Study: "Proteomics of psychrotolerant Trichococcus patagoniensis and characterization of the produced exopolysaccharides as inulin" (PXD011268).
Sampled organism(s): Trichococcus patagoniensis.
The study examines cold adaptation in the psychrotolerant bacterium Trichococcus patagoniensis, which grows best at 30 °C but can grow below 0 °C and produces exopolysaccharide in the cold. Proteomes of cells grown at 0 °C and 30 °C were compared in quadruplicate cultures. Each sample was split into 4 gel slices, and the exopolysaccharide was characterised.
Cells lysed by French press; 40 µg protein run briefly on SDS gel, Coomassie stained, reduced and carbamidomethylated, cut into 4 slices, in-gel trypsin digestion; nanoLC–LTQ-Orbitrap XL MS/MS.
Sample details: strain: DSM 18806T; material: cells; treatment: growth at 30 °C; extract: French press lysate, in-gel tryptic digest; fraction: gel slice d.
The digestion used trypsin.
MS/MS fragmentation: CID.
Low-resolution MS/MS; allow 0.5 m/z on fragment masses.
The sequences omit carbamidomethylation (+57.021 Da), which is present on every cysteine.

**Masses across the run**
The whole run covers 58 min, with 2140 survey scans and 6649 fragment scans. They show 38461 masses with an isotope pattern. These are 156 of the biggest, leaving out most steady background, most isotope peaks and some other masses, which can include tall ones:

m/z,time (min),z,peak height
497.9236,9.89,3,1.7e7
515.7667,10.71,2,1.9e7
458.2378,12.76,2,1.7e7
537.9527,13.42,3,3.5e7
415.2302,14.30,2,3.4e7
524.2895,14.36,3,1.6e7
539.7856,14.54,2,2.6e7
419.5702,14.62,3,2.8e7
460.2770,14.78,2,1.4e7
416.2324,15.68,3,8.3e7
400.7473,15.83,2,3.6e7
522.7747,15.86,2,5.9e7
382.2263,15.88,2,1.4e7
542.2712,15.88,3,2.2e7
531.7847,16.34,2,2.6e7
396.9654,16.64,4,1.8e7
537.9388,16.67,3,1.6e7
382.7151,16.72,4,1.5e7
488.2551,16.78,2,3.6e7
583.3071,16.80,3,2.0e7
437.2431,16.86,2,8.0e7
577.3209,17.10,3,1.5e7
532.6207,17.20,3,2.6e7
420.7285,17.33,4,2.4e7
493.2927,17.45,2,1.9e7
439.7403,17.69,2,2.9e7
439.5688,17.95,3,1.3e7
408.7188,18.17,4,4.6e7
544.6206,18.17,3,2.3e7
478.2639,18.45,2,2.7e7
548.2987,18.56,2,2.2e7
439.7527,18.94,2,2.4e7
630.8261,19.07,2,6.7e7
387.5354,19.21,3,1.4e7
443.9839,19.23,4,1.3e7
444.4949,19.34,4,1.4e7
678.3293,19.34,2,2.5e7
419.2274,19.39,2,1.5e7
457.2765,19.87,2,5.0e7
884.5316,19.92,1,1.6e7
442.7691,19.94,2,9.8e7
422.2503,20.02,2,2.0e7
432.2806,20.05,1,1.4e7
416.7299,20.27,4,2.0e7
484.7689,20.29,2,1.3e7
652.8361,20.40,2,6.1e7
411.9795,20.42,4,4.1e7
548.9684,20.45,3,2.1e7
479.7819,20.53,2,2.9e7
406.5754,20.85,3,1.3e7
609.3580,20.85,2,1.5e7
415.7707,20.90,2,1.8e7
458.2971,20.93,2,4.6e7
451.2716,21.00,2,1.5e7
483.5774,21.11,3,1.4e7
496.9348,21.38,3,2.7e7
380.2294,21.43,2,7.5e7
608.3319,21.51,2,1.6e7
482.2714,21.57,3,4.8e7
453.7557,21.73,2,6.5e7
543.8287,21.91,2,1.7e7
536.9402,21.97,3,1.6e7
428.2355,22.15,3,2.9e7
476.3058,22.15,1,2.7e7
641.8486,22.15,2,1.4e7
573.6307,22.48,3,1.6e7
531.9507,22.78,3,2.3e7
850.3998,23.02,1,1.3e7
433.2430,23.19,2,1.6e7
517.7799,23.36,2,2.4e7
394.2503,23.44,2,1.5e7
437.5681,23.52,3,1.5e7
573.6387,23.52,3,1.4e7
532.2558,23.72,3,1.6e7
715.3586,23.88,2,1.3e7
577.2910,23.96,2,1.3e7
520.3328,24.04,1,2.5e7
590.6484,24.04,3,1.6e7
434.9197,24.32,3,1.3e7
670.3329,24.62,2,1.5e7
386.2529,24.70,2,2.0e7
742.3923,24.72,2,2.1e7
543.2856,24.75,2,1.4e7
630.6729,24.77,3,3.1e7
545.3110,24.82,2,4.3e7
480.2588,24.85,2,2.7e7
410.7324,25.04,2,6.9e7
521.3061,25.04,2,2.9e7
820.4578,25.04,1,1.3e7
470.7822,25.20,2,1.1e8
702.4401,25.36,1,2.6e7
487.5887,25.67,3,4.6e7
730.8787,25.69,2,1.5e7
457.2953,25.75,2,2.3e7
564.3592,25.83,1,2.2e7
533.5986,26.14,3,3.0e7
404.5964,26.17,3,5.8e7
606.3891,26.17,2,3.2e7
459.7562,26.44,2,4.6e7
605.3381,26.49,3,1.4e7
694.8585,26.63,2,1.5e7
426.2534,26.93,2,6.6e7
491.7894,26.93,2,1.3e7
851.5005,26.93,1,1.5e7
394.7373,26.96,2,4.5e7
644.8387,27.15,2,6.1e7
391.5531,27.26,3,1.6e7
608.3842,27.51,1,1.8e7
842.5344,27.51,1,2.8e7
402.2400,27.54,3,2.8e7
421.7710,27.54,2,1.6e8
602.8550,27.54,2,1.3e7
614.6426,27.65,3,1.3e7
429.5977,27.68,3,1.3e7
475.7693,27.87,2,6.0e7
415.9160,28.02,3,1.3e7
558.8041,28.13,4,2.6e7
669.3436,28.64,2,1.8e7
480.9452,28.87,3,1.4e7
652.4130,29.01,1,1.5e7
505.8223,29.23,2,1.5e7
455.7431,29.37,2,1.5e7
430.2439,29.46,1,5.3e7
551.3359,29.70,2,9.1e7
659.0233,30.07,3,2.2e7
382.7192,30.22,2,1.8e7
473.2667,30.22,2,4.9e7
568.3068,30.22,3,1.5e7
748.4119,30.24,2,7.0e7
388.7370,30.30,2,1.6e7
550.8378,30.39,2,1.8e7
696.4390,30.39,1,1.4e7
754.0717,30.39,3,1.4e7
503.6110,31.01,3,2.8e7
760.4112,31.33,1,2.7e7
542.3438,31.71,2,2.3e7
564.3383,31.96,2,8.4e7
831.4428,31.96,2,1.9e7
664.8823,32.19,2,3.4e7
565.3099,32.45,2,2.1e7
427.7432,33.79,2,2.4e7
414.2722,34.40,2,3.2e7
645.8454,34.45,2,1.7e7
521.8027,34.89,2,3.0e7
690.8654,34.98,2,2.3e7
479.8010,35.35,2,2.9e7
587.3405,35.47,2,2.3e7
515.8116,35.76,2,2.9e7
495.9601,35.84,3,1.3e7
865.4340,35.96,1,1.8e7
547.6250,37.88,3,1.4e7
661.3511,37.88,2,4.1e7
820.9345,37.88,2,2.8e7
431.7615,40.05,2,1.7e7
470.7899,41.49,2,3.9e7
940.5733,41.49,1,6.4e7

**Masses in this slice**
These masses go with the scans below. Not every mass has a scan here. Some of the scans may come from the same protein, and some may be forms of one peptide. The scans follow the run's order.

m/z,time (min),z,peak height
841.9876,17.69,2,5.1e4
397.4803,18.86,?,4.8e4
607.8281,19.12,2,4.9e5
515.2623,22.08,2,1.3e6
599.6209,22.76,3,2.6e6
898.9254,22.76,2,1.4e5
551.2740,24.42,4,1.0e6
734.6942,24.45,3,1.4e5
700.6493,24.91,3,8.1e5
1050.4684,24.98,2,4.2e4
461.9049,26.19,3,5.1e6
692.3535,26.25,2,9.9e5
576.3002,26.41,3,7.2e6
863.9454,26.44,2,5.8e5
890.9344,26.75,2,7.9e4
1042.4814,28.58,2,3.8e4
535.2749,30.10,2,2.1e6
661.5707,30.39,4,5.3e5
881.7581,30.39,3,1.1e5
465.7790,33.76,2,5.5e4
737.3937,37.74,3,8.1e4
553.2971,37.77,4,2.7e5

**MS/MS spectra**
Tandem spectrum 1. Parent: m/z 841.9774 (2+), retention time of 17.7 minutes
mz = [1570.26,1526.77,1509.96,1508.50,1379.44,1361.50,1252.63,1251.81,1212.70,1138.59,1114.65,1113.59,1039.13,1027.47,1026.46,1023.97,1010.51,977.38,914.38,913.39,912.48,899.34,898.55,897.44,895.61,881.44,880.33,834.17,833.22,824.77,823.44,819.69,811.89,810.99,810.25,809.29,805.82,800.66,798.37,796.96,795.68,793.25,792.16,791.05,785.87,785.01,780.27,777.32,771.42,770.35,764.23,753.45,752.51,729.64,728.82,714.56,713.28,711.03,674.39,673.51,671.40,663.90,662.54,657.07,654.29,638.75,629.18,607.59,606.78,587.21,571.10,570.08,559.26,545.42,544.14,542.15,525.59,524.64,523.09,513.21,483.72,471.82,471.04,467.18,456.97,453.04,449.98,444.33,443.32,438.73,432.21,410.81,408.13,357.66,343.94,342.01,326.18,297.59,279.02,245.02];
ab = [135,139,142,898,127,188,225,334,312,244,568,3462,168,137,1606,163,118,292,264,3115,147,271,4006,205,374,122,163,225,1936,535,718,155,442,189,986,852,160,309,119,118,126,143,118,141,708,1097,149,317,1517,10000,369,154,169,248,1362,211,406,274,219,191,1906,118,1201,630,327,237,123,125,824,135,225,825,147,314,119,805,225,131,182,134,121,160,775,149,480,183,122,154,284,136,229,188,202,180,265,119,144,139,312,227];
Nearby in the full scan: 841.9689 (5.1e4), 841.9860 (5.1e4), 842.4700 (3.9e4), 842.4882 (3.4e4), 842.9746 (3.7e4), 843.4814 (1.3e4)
Interpretation: ILDEVSKKPQIQER (very high)
Matched peaks: 432.21 -> y3; 770.35 -> y6; 898.55 -> y7; 1026.46 -> y8; 1113.59 -> y9; 1212.70 -> y10; 606.78 -> y10++; 671.40 -> y11++; 728.82 -> y12++; 471.04 -> b4; 570.08 -> b5; 657.07 -> b6; 913.39 -> b8; 1138.59 -> b10; 1251.81 -> b11; 1508.50 -> b13; 662.54 -> y11-H2O++; 542.15 -> a5; 785.01 -> b7 or y13++; 571.10 -> b5 isotope; 771.42 -> y6 isotope; 914.38 -> b8 isotope; 1027.47 -> y8 isotope; 1114.65 -> y9 isotope; 1252.63 -> b11 isotope

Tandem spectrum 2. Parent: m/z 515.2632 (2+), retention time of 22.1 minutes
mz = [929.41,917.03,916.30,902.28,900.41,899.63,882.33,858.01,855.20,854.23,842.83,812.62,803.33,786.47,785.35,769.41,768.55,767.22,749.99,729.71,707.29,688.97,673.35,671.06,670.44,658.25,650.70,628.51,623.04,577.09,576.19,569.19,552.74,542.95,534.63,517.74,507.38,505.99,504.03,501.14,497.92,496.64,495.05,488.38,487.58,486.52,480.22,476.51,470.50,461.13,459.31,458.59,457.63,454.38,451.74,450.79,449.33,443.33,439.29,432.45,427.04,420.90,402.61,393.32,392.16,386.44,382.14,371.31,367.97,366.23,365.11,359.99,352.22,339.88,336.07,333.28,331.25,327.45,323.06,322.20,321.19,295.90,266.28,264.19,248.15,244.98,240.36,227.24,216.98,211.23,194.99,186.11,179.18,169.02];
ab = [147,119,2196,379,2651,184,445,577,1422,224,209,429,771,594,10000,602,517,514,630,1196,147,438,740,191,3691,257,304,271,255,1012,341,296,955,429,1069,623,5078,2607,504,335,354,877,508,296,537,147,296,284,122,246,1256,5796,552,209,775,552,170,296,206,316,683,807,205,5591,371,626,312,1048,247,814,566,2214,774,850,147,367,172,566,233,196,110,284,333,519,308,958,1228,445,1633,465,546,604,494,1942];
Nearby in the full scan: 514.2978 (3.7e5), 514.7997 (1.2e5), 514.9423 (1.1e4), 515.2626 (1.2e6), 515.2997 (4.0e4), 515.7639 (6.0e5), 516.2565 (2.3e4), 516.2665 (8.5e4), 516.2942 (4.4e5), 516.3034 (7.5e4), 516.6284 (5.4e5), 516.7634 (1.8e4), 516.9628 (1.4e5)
Interpretation: IMDYGKFR (very high)
Matched peaks: 507.38 -> y4; 670.44 -> y5; 785.35 -> y6; 393.32 -> y6++; 916.30 -> y7; 458.59 -> y7++; 244.98 -> b2; 359.99 -> b3; 855.20 -> b7; 767.22 -> y6-H2O; 216.98 -> a2; 786.47 -> y6 isotope

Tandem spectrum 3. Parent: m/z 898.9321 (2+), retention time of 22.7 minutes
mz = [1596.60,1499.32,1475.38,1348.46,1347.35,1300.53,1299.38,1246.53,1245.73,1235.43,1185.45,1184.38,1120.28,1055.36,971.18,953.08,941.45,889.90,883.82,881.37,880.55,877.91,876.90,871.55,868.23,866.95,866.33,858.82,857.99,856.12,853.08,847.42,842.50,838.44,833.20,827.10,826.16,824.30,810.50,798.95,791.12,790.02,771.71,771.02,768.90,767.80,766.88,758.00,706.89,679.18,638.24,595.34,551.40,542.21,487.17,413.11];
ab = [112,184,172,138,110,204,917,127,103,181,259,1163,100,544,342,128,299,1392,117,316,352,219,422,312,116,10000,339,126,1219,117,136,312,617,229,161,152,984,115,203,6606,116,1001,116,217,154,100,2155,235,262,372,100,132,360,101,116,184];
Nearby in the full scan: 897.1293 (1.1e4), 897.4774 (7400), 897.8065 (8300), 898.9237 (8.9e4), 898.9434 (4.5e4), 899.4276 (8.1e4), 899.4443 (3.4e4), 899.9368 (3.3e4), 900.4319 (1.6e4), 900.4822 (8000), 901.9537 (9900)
Interpretation: LSPSIDENDFQTKM[Oxidation]R (very high)
Matched peaks: 679.18 -> y5; 826.16 -> y6; 941.45 -> y7; 1055.36 -> y8; 1184.38 -> y9; 1299.38 -> y10; 706.89 -> y11++; 798.95 -> y13++; 842.50 -> y14++; 971.18 -> b9; 790.02 -> y13-H2O++; 838.44 -> b8-H2O; 889.90 -> precursor-H2O++; 827.10 -> y6 isotope; 1185.45 -> y9 isotope; 1300.53 -> y10 isotope

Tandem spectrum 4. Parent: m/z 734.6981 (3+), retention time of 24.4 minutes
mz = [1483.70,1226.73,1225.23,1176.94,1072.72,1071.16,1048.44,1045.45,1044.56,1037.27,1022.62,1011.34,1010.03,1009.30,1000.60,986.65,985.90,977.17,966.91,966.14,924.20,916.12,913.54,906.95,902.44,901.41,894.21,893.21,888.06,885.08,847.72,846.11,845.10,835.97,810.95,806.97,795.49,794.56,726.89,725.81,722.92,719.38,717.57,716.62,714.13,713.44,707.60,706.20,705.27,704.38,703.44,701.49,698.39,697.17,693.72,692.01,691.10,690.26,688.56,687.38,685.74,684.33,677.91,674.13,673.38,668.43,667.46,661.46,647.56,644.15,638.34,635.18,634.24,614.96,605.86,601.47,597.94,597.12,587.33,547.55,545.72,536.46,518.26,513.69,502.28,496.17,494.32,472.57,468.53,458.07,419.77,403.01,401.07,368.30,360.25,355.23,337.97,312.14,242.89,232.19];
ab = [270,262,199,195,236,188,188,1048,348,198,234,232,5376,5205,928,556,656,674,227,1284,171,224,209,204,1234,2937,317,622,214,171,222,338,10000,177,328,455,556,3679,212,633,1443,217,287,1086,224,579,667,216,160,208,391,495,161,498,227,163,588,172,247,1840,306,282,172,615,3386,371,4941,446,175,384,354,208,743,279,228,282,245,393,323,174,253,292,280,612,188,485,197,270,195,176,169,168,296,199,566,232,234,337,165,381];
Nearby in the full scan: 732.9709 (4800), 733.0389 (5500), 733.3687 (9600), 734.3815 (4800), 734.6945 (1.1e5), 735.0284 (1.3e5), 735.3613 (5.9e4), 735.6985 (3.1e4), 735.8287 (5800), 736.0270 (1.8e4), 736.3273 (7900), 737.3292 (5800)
Interpretation: LASELTDVSTIESHPKM[Oxidation]DGR (very high)
Matched peaks: 232.19 -> y2; 719.38 -> y6; 687.38 -> y12++; 794.56 -> y14++; 845.10 -> y15++; 901.41 -> y16++; 966.14 -> y17++; 1009.30 -> y18++; 673.38 -> y18+++; 1045.45 -> y19++; 401.07 -> b4; 1483.70 -> b14; 1000.60 -> y18-H2O++; 667.46 -> y18-H2O+++

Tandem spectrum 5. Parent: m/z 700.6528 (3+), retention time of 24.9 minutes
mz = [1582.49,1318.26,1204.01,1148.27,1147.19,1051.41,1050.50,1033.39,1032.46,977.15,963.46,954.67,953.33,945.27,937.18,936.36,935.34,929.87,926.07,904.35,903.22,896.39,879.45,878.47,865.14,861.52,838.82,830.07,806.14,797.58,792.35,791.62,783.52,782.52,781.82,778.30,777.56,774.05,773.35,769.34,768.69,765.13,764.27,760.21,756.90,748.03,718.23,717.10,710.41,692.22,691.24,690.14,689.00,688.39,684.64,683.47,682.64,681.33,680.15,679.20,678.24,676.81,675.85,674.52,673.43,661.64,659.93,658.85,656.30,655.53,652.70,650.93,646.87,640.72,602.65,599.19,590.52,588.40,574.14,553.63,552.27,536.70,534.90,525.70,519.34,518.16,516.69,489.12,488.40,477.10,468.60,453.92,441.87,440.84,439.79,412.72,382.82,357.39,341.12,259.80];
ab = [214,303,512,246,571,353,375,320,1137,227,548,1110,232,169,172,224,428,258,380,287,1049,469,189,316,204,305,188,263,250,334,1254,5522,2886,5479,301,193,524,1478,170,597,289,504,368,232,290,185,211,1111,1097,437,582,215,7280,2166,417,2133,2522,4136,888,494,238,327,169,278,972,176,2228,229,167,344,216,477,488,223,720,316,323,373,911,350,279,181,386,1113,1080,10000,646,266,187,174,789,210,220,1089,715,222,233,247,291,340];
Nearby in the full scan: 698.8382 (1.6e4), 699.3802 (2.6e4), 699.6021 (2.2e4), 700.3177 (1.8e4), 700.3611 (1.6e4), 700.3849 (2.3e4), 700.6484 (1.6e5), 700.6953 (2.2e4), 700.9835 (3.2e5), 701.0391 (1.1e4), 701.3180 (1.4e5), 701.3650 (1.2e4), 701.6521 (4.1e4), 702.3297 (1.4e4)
Interpretation: GSSEKVEWEDGNTYPM[Oxidation]VR (very high)
Matched peaks: 518.16 -> y4; 681.33 -> y5; 782.52 -> y6; 896.39 -> y7; 953.33 -> y8; 534.90 -> y9++; 599.19 -> y10++; 756.90 -> y12++; 489.12 -> b5; 588.40 -> b6; 717.10 -> b7; 903.22 -> b8; 1032.46 -> b9; 516.69 -> b9++; 574.14 -> b10++; 659.93 -> b12++; 710.41 -> b13++; 1582.49 -> b14; 791.62 -> b14++; 963.46 -> b17++; 764.27 -> y6-H2O; 525.70 -> y9-H2O++; 519.34 -> y4 isotope; 718.23 -> b7 isotope; 783.52 -> y6 isotope; 904.35 -> b8 isotope; 1033.39 -> b9 isotope

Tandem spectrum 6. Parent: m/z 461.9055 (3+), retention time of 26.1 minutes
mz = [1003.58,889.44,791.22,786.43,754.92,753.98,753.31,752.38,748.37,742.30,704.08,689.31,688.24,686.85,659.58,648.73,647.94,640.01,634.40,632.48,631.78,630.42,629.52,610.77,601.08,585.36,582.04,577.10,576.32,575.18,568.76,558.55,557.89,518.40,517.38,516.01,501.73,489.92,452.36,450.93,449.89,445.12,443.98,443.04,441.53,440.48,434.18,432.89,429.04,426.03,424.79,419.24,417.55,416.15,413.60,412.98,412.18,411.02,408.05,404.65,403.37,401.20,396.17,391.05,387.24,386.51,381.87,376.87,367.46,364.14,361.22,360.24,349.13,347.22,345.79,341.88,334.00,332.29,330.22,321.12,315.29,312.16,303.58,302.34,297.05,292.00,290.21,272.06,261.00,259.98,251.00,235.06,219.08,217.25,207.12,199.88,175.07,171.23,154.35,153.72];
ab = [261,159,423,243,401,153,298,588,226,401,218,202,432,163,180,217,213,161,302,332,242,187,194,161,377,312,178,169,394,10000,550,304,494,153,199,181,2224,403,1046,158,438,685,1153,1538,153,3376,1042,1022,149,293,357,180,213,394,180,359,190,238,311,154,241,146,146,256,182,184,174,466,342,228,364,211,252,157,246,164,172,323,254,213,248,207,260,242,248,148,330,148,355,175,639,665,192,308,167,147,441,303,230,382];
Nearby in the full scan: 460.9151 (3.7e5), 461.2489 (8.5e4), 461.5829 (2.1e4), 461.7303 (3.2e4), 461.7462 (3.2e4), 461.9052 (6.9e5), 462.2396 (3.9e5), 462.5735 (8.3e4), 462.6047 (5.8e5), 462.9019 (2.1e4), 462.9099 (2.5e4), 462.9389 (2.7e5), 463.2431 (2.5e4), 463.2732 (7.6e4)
Interpretation: SM[Oxidation]FLM[Oxidation]LAPKADK (very high)
Matched peaks: 742.30 -> y7; 501.73 -> y9++; 575.18 -> y10++; 648.73 -> y11++; 432.89 -> y11+++; 443.04 -> y4-H2O

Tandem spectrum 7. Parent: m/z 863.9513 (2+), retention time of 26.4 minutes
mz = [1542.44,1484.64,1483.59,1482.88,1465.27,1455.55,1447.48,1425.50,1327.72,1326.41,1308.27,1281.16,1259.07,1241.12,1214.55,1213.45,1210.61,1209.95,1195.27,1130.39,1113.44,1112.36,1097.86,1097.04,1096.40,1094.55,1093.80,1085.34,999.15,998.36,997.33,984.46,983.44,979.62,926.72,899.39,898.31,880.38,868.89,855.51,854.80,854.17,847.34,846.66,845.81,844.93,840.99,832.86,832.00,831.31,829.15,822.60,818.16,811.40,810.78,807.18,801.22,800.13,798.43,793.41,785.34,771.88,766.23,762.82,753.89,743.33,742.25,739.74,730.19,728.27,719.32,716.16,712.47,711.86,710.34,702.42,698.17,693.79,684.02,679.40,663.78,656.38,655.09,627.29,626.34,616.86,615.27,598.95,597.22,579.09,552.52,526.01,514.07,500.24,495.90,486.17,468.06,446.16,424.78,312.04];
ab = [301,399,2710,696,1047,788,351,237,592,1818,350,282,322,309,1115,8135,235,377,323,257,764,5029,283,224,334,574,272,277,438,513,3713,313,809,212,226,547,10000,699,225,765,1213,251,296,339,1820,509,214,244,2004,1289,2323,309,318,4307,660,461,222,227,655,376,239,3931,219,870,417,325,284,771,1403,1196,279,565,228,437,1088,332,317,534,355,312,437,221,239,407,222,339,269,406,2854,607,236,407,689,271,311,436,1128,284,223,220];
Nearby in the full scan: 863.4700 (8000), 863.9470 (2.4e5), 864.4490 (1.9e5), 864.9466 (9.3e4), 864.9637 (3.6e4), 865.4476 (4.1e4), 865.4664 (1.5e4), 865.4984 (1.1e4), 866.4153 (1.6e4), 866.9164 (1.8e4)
Compared with scan 4, this peptide measures about 475.18 Da lighter. The peaks in common include that scan's b14. Moved by the same mass, divided by the ion's charge: that scan's y17++ to 728.27 (y13++ here), y18++ to 771.88 (y14++ here).
Interpretation: LASELTDVSTIESHPK (very high)
Matched peaks: 468.06 -> y4; 710.34 -> y6; 811.40 -> y7; 898.31 -> y8; 997.33 -> y9; 1112.36 -> y10; 1213.45 -> y11; 1326.41 -> y12; 728.27 -> y13++; 771.88 -> y14++; 514.07 -> b5; 615.27 -> b6; 730.19 -> b7; 829.15 -> b8; 1130.39 -> b11; 1483.59 -> b14; 579.09 -> y5-H2O; 880.38 -> y8-H2O; 762.82 -> y14-H2O++; 486.17 -> a5; 597.22 -> y5 or b6-H2O; 854.80 -> precursor-H2O++; 899.39 -> y8 isotope; 998.36 -> y9 isotope; 1113.44 -> y10 isotope; 1214.55 -> y11 isotope; 1484.64 -> b14 isotope

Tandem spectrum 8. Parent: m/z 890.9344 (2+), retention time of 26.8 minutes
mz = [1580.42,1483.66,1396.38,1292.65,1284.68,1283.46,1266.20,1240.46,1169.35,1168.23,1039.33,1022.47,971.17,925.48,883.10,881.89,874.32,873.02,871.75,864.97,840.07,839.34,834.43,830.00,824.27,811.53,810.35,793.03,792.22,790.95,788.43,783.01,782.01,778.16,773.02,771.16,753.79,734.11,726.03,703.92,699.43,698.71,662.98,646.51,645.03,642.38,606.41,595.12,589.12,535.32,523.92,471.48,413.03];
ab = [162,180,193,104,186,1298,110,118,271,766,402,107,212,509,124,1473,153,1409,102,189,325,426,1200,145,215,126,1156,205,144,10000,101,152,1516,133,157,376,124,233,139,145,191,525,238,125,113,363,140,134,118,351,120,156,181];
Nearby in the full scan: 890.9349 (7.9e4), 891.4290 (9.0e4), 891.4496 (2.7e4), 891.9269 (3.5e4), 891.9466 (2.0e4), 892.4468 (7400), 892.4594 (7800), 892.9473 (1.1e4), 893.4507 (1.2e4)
Relative to scan 3, this peptide measures about 16.00 Da lighter. Recurring here: scan 3's b9. Shifted by that mass: that scan's y5 to 662.98, y6 to 810.35, y7 to 925.48, y8 to 1039.33, y9 to 1168.23.
Interpretation: LSPSIDENDFQTKMR (very high)
Matched peaks: 535.32 -> y4; 662.98 -> y5; 810.35 -> y6; 925.48 -> y7; 1039.33 -> y8; 1168.23 -> y9; 1283.46 -> y10; 642.38 -> y10++; 698.71 -> y11++; 790.95 -> y13++; 834.43 -> y14++; 971.17 -> b9; 782.01 -> y13-H2O++; 839.34 -> b8-NH3; 881.89 -> precursor-H2O++; 811.53 -> y6 isotope; 1169.35 -> y9 isotope

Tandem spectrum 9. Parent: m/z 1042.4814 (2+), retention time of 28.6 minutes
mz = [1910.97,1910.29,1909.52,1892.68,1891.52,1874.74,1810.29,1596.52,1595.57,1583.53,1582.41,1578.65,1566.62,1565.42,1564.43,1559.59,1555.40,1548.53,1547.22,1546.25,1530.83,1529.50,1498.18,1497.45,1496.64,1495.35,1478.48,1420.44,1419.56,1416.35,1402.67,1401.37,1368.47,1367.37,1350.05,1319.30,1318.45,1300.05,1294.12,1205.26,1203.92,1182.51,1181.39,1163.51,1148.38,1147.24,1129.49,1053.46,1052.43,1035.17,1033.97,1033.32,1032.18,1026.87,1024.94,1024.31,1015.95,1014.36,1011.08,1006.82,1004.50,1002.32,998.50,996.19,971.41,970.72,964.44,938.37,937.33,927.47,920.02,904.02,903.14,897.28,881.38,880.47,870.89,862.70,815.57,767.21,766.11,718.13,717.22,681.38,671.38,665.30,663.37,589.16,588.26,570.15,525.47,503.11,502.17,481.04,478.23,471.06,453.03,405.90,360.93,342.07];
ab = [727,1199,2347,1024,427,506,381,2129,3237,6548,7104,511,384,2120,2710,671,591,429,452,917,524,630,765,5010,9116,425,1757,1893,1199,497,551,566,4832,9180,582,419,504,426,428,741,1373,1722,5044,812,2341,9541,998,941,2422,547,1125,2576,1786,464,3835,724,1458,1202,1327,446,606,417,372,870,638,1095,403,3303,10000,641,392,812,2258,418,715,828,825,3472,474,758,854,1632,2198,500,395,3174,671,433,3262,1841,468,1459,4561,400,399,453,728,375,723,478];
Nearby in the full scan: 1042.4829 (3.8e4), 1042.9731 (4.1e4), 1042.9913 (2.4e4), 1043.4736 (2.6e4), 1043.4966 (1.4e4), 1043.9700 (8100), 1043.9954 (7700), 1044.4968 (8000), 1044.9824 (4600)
Compared with scan 5, the neutral mass is about 15.99 Da lighter. The peaks in common include scan 5's b6, b7, b8, b9 and b14. Shifted by that mass: scan 5's y4 to 502.17, y5 to 665.30, y6 to 766.11, y7 to 880.47, y8 to 937.33.
Interpretation: GSSEKVEWEDGNTYPMVR (very high)
Matched peaks: 502.17 -> y4; 665.30 -> y5; 766.11 -> y6; 880.47 -> y7; 937.33 -> y8; 1052.43 -> y9; 1181.39 -> y10; 1367.37 -> y11; 1496.64 -> y12; 1595.57 -> y13; 862.70 -> y14++; 970.72 -> y16++; 360.93 -> b4; 588.26 -> b6; 717.22 -> b7; 903.14 -> b8; 1032.18 -> b9; 1147.24 -> b10; 1318.45 -> b12; 1419.56 -> b13; 1582.41 -> b14; 1909.52 -> b17; 1163.51 -> y10-H2O; 1478.48 -> y12-H2O; 1578.65 -> y13-NH3; 471.06 -> b5-H2O; 570.15 -> b6-H2O; 1014.36 -> b9-H2O; 1129.49 -> b10-H2O; 1401.37 -> b13-H2O; 1564.43 -> b14-H2O; 1892.68 -> b17-NH3; 1033.32 -> precursor-H2O++; 503.11 -> y4 isotope; 589.16 -> b6 isotope; 904.02 -> b8 isotope; 938.37 -> y8 isotope; 1053.46 -> y9 isotope; 1148.38 -> b10 isotope; 1182.51 -> y10 isotope; 1319.30 -> b12 isotope; 1368.47 -> y11 isotope; 1497.45 -> y12 isotope; 1565.42 -> b14-H2O isotope; 1583.53 -> b14 isotope; 1596.52 -> y13 isotope

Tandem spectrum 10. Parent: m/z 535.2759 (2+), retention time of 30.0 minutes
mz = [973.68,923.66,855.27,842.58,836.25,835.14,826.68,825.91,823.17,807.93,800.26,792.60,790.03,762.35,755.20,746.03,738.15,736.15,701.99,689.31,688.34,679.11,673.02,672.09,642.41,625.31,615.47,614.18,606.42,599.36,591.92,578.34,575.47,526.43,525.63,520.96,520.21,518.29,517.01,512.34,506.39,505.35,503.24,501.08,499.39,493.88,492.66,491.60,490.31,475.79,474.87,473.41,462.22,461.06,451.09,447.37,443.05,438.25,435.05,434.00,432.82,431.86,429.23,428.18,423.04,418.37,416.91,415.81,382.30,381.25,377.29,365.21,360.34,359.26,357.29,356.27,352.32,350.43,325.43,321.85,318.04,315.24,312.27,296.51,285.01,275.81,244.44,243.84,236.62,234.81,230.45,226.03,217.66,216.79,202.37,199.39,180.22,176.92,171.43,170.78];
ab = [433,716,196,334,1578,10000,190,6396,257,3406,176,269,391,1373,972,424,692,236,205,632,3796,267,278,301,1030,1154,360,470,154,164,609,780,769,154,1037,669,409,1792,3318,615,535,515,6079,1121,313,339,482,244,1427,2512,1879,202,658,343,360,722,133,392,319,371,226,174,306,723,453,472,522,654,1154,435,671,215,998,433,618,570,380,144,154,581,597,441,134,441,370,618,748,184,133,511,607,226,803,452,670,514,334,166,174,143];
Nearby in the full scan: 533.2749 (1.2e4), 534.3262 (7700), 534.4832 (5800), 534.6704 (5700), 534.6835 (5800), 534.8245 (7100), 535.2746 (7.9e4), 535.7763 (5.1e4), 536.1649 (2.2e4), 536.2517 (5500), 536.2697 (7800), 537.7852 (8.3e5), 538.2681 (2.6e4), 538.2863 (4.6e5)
Interpretation: SM[Oxidation]FLM[Oxidation]LAPK (very high)
Matched peaks: 315.24 -> y3; 428.18 -> y4; 688.34 -> y6; 835.14 -> y7; 382.30 -> b3; 642.41 -> b5; 755.20 -> b6; 689.31 -> y6 isotope; 836.25 -> y7 isotope

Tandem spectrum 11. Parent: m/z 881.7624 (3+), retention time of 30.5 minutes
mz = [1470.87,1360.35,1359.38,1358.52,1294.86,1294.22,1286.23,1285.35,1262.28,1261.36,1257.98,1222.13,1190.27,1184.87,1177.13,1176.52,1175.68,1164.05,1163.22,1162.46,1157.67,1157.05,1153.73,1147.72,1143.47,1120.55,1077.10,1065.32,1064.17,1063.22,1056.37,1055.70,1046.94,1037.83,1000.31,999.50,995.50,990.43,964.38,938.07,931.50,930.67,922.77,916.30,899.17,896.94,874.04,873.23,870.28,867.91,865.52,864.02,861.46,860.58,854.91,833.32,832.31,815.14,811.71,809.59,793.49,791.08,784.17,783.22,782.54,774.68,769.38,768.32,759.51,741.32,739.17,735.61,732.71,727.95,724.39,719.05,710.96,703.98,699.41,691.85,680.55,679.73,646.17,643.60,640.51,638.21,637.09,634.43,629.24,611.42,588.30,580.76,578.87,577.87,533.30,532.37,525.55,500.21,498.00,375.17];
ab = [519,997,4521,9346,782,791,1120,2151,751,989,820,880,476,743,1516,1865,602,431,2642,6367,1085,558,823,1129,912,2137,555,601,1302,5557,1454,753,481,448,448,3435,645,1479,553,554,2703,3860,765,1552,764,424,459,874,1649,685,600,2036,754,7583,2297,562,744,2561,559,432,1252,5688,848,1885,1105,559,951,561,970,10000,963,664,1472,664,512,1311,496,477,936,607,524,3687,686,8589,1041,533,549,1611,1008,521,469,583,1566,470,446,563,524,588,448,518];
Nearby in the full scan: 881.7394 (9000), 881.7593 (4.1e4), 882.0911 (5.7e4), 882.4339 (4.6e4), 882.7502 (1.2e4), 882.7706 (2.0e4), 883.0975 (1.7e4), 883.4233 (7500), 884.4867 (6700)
Interpretation: M[Oxidation]KQEIHPNYQPVVFM[Oxidation]DTTTGFK (very high)
Matched peaks: 769.38 -> y7; 916.30 -> y8; 1063.22 -> y9; 1162.46 -> y10; 1261.36 -> y11; 1358.52 -> y12; 679.73 -> y12++; 930.67 -> y16++; 999.50 -> y17++; 1056.37 -> y18++; 1120.55 -> y19++; 646.17 -> b5; 783.22 -> b6; 1285.35 -> b10; 643.60 -> b10++; 741.32 -> b12++; 791.08 -> b13++; 938.07 -> b15++; 995.50 -> b16++; 990.43 -> y17-H2O++; 629.24 -> b5-NH3; 732.71 -> b12-NH3++ or b12-H2O++; 784.17 -> b6 isotope; 1064.17 -> y9 isotope; 1262.28 -> y11 isotope; 1286.23 -> b10 isotope; 1359.38 -> y12 isotope

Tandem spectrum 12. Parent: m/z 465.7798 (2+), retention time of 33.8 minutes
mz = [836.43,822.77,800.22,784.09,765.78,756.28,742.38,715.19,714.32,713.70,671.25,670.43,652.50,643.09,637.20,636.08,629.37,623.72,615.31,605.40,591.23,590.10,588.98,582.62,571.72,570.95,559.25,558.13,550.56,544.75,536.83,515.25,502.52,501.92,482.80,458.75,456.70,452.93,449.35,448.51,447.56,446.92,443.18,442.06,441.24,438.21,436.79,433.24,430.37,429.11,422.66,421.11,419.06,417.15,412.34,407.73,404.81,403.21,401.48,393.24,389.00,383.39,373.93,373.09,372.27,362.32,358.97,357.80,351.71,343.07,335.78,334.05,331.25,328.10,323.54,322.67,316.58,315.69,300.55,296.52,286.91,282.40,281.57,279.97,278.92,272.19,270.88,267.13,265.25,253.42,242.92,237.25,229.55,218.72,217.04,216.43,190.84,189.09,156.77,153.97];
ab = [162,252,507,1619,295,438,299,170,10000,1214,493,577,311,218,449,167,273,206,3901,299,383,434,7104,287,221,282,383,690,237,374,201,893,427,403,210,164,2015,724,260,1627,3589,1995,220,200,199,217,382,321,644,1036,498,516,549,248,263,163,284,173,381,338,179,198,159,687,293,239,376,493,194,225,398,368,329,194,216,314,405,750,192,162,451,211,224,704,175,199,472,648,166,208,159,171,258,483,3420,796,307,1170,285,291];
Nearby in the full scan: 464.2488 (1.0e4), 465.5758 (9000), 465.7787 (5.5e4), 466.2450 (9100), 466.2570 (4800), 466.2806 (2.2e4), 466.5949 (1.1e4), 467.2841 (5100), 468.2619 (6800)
Interpretation: SEVLELIK (very high)
Matched peaks: 373.09 -> y3; 615.31 -> y5; 714.32 -> y6; 217.04 -> b2; 429.11 -> b4; 558.13 -> b5; 189.09 -> a2; 456.70 -> precursor-H2O++; 373.93 -> y3 isotope; 715.19 -> y6 isotope

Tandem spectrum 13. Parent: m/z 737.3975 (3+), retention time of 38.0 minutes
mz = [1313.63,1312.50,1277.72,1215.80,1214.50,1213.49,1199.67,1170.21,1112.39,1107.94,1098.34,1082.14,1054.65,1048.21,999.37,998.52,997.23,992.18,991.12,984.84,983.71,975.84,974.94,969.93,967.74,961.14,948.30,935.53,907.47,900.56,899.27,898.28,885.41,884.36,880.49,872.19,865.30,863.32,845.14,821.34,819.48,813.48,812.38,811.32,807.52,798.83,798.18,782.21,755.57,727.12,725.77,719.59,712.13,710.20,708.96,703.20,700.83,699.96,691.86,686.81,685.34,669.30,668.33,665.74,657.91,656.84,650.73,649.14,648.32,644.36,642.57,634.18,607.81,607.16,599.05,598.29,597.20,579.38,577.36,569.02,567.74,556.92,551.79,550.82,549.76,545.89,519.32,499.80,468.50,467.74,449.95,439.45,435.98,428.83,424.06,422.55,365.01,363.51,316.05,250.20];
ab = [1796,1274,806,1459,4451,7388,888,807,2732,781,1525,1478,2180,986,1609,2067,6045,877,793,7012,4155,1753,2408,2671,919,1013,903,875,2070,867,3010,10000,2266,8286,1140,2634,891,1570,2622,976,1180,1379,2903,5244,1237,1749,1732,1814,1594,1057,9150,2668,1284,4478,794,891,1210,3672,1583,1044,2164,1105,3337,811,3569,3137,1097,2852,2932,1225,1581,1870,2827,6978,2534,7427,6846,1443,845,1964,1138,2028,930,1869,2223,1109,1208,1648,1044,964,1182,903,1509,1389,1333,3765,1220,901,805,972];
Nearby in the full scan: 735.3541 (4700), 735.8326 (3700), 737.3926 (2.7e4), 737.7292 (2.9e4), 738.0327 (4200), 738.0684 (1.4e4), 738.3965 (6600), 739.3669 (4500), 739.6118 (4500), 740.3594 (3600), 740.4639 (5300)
Relative to scan 7, this peptide measures about 483.28 Da heavier. Shared peaks include that scan's y6, y7, y8 and y10. Shifted by that mass: that scan's b8 to 1312.50 (b12 here).
Interpretation: VLDRLASELTDVSTIESHPK (very high)
Matched peaks: 710.20 -> y6; 811.32 -> y7; 898.28 -> y8; 1112.39 -> y10; 556.92 -> y10++; 668.33 -> b6; 884.36 -> b8; 549.76 -> b10++; 1312.50 -> b12; 656.84 -> b12++; 983.71 -> b18++; 991.12 -> y18-NH3++; 597.20 -> b5 or y5; 598.29 -> b11-H2O++ or y11-H2O++; 607.16 -> y11++ or b11++; 807.52 -> b15++ or y15++; 997.23 -> y9 or b9; 1213.49 -> y11 or b11; 669.30 -> b6 isotope; 812.38 -> y7 isotope; 885.41 -> b8 isotope; 899.27 -> y8 isotope

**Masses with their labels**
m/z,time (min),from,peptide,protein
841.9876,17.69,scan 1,ILDEVSKKPQIQER,folE
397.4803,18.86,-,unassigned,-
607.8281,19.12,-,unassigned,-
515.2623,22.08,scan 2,IMDYGKFR,infC
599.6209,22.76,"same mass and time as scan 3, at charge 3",LSPSIDENDFQTKM[Oxidation]R,infC
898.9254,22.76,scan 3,LSPSIDENDFQTKM[Oxidation]R,infC
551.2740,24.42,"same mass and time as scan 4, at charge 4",LASELTDVSTIESHPKM[Oxidation]DGR,infC
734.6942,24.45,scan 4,LASELTDVSTIESHPKM[Oxidation]DGR,infC
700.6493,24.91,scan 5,GSSEKVEWEDGNTYPM[Oxidation]VR,rpmE2
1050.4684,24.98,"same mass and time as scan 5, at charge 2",GSSEKVEWEDGNTYPM[Oxidation]VR,rpmE2
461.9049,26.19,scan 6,SM[Oxidation]FLM[Oxidation]LAPKADK,infC
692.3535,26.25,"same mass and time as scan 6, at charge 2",SM[Oxidation]FLM[Oxidation]LAPKADK,infC
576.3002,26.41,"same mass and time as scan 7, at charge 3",LASELTDVSTIESHPK,infC
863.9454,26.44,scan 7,LASELTDVSTIESHPK,infC
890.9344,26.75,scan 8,LSPSIDENDFQTKMR,infC
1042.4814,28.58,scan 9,GSSEKVEWEDGNTYPMVR,rpmE2
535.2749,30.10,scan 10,SM[Oxidation]FLM[Oxidation]LAPK,infC
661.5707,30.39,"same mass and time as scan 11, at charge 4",M[Oxidation]KQEIHPNYQPVVFM[Oxidation]DTTTGFK,rpmE2
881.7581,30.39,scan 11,M[Oxidation]KQEIHPNYQPVVFM[Oxidation]DTTTGFK,rpmE2
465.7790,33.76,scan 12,SEVLELIK,folE
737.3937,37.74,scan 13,VLDRLASELTDVSTIESHPK,infC
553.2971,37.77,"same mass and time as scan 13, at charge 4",VLDRLASELTDVSTIESHPK,infC

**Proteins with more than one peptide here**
- Scans 1 and 12: 2 peptides of GTP cyclohydrolase 1 (folE, A0A2T5IQW0). These scans cover residues 106-119 and 177-184 of its 185 residues.
- Scans 2, 3, 4, 6, 7, 8, 10 and 13: 7 peptides of Translation initiation factor IF-3 (infC, A0A2T5IQY1). These scans cover residues 55-62, 86-100 and 132-167 of its 167 residues.
- Scans 5, 9 and 11: 2 peptides of Large ribosomal subunit protein bL31B (rpmE2, A0A2T5IF26). These scans cover residues 1-22 and 30-47 of its 87 residues.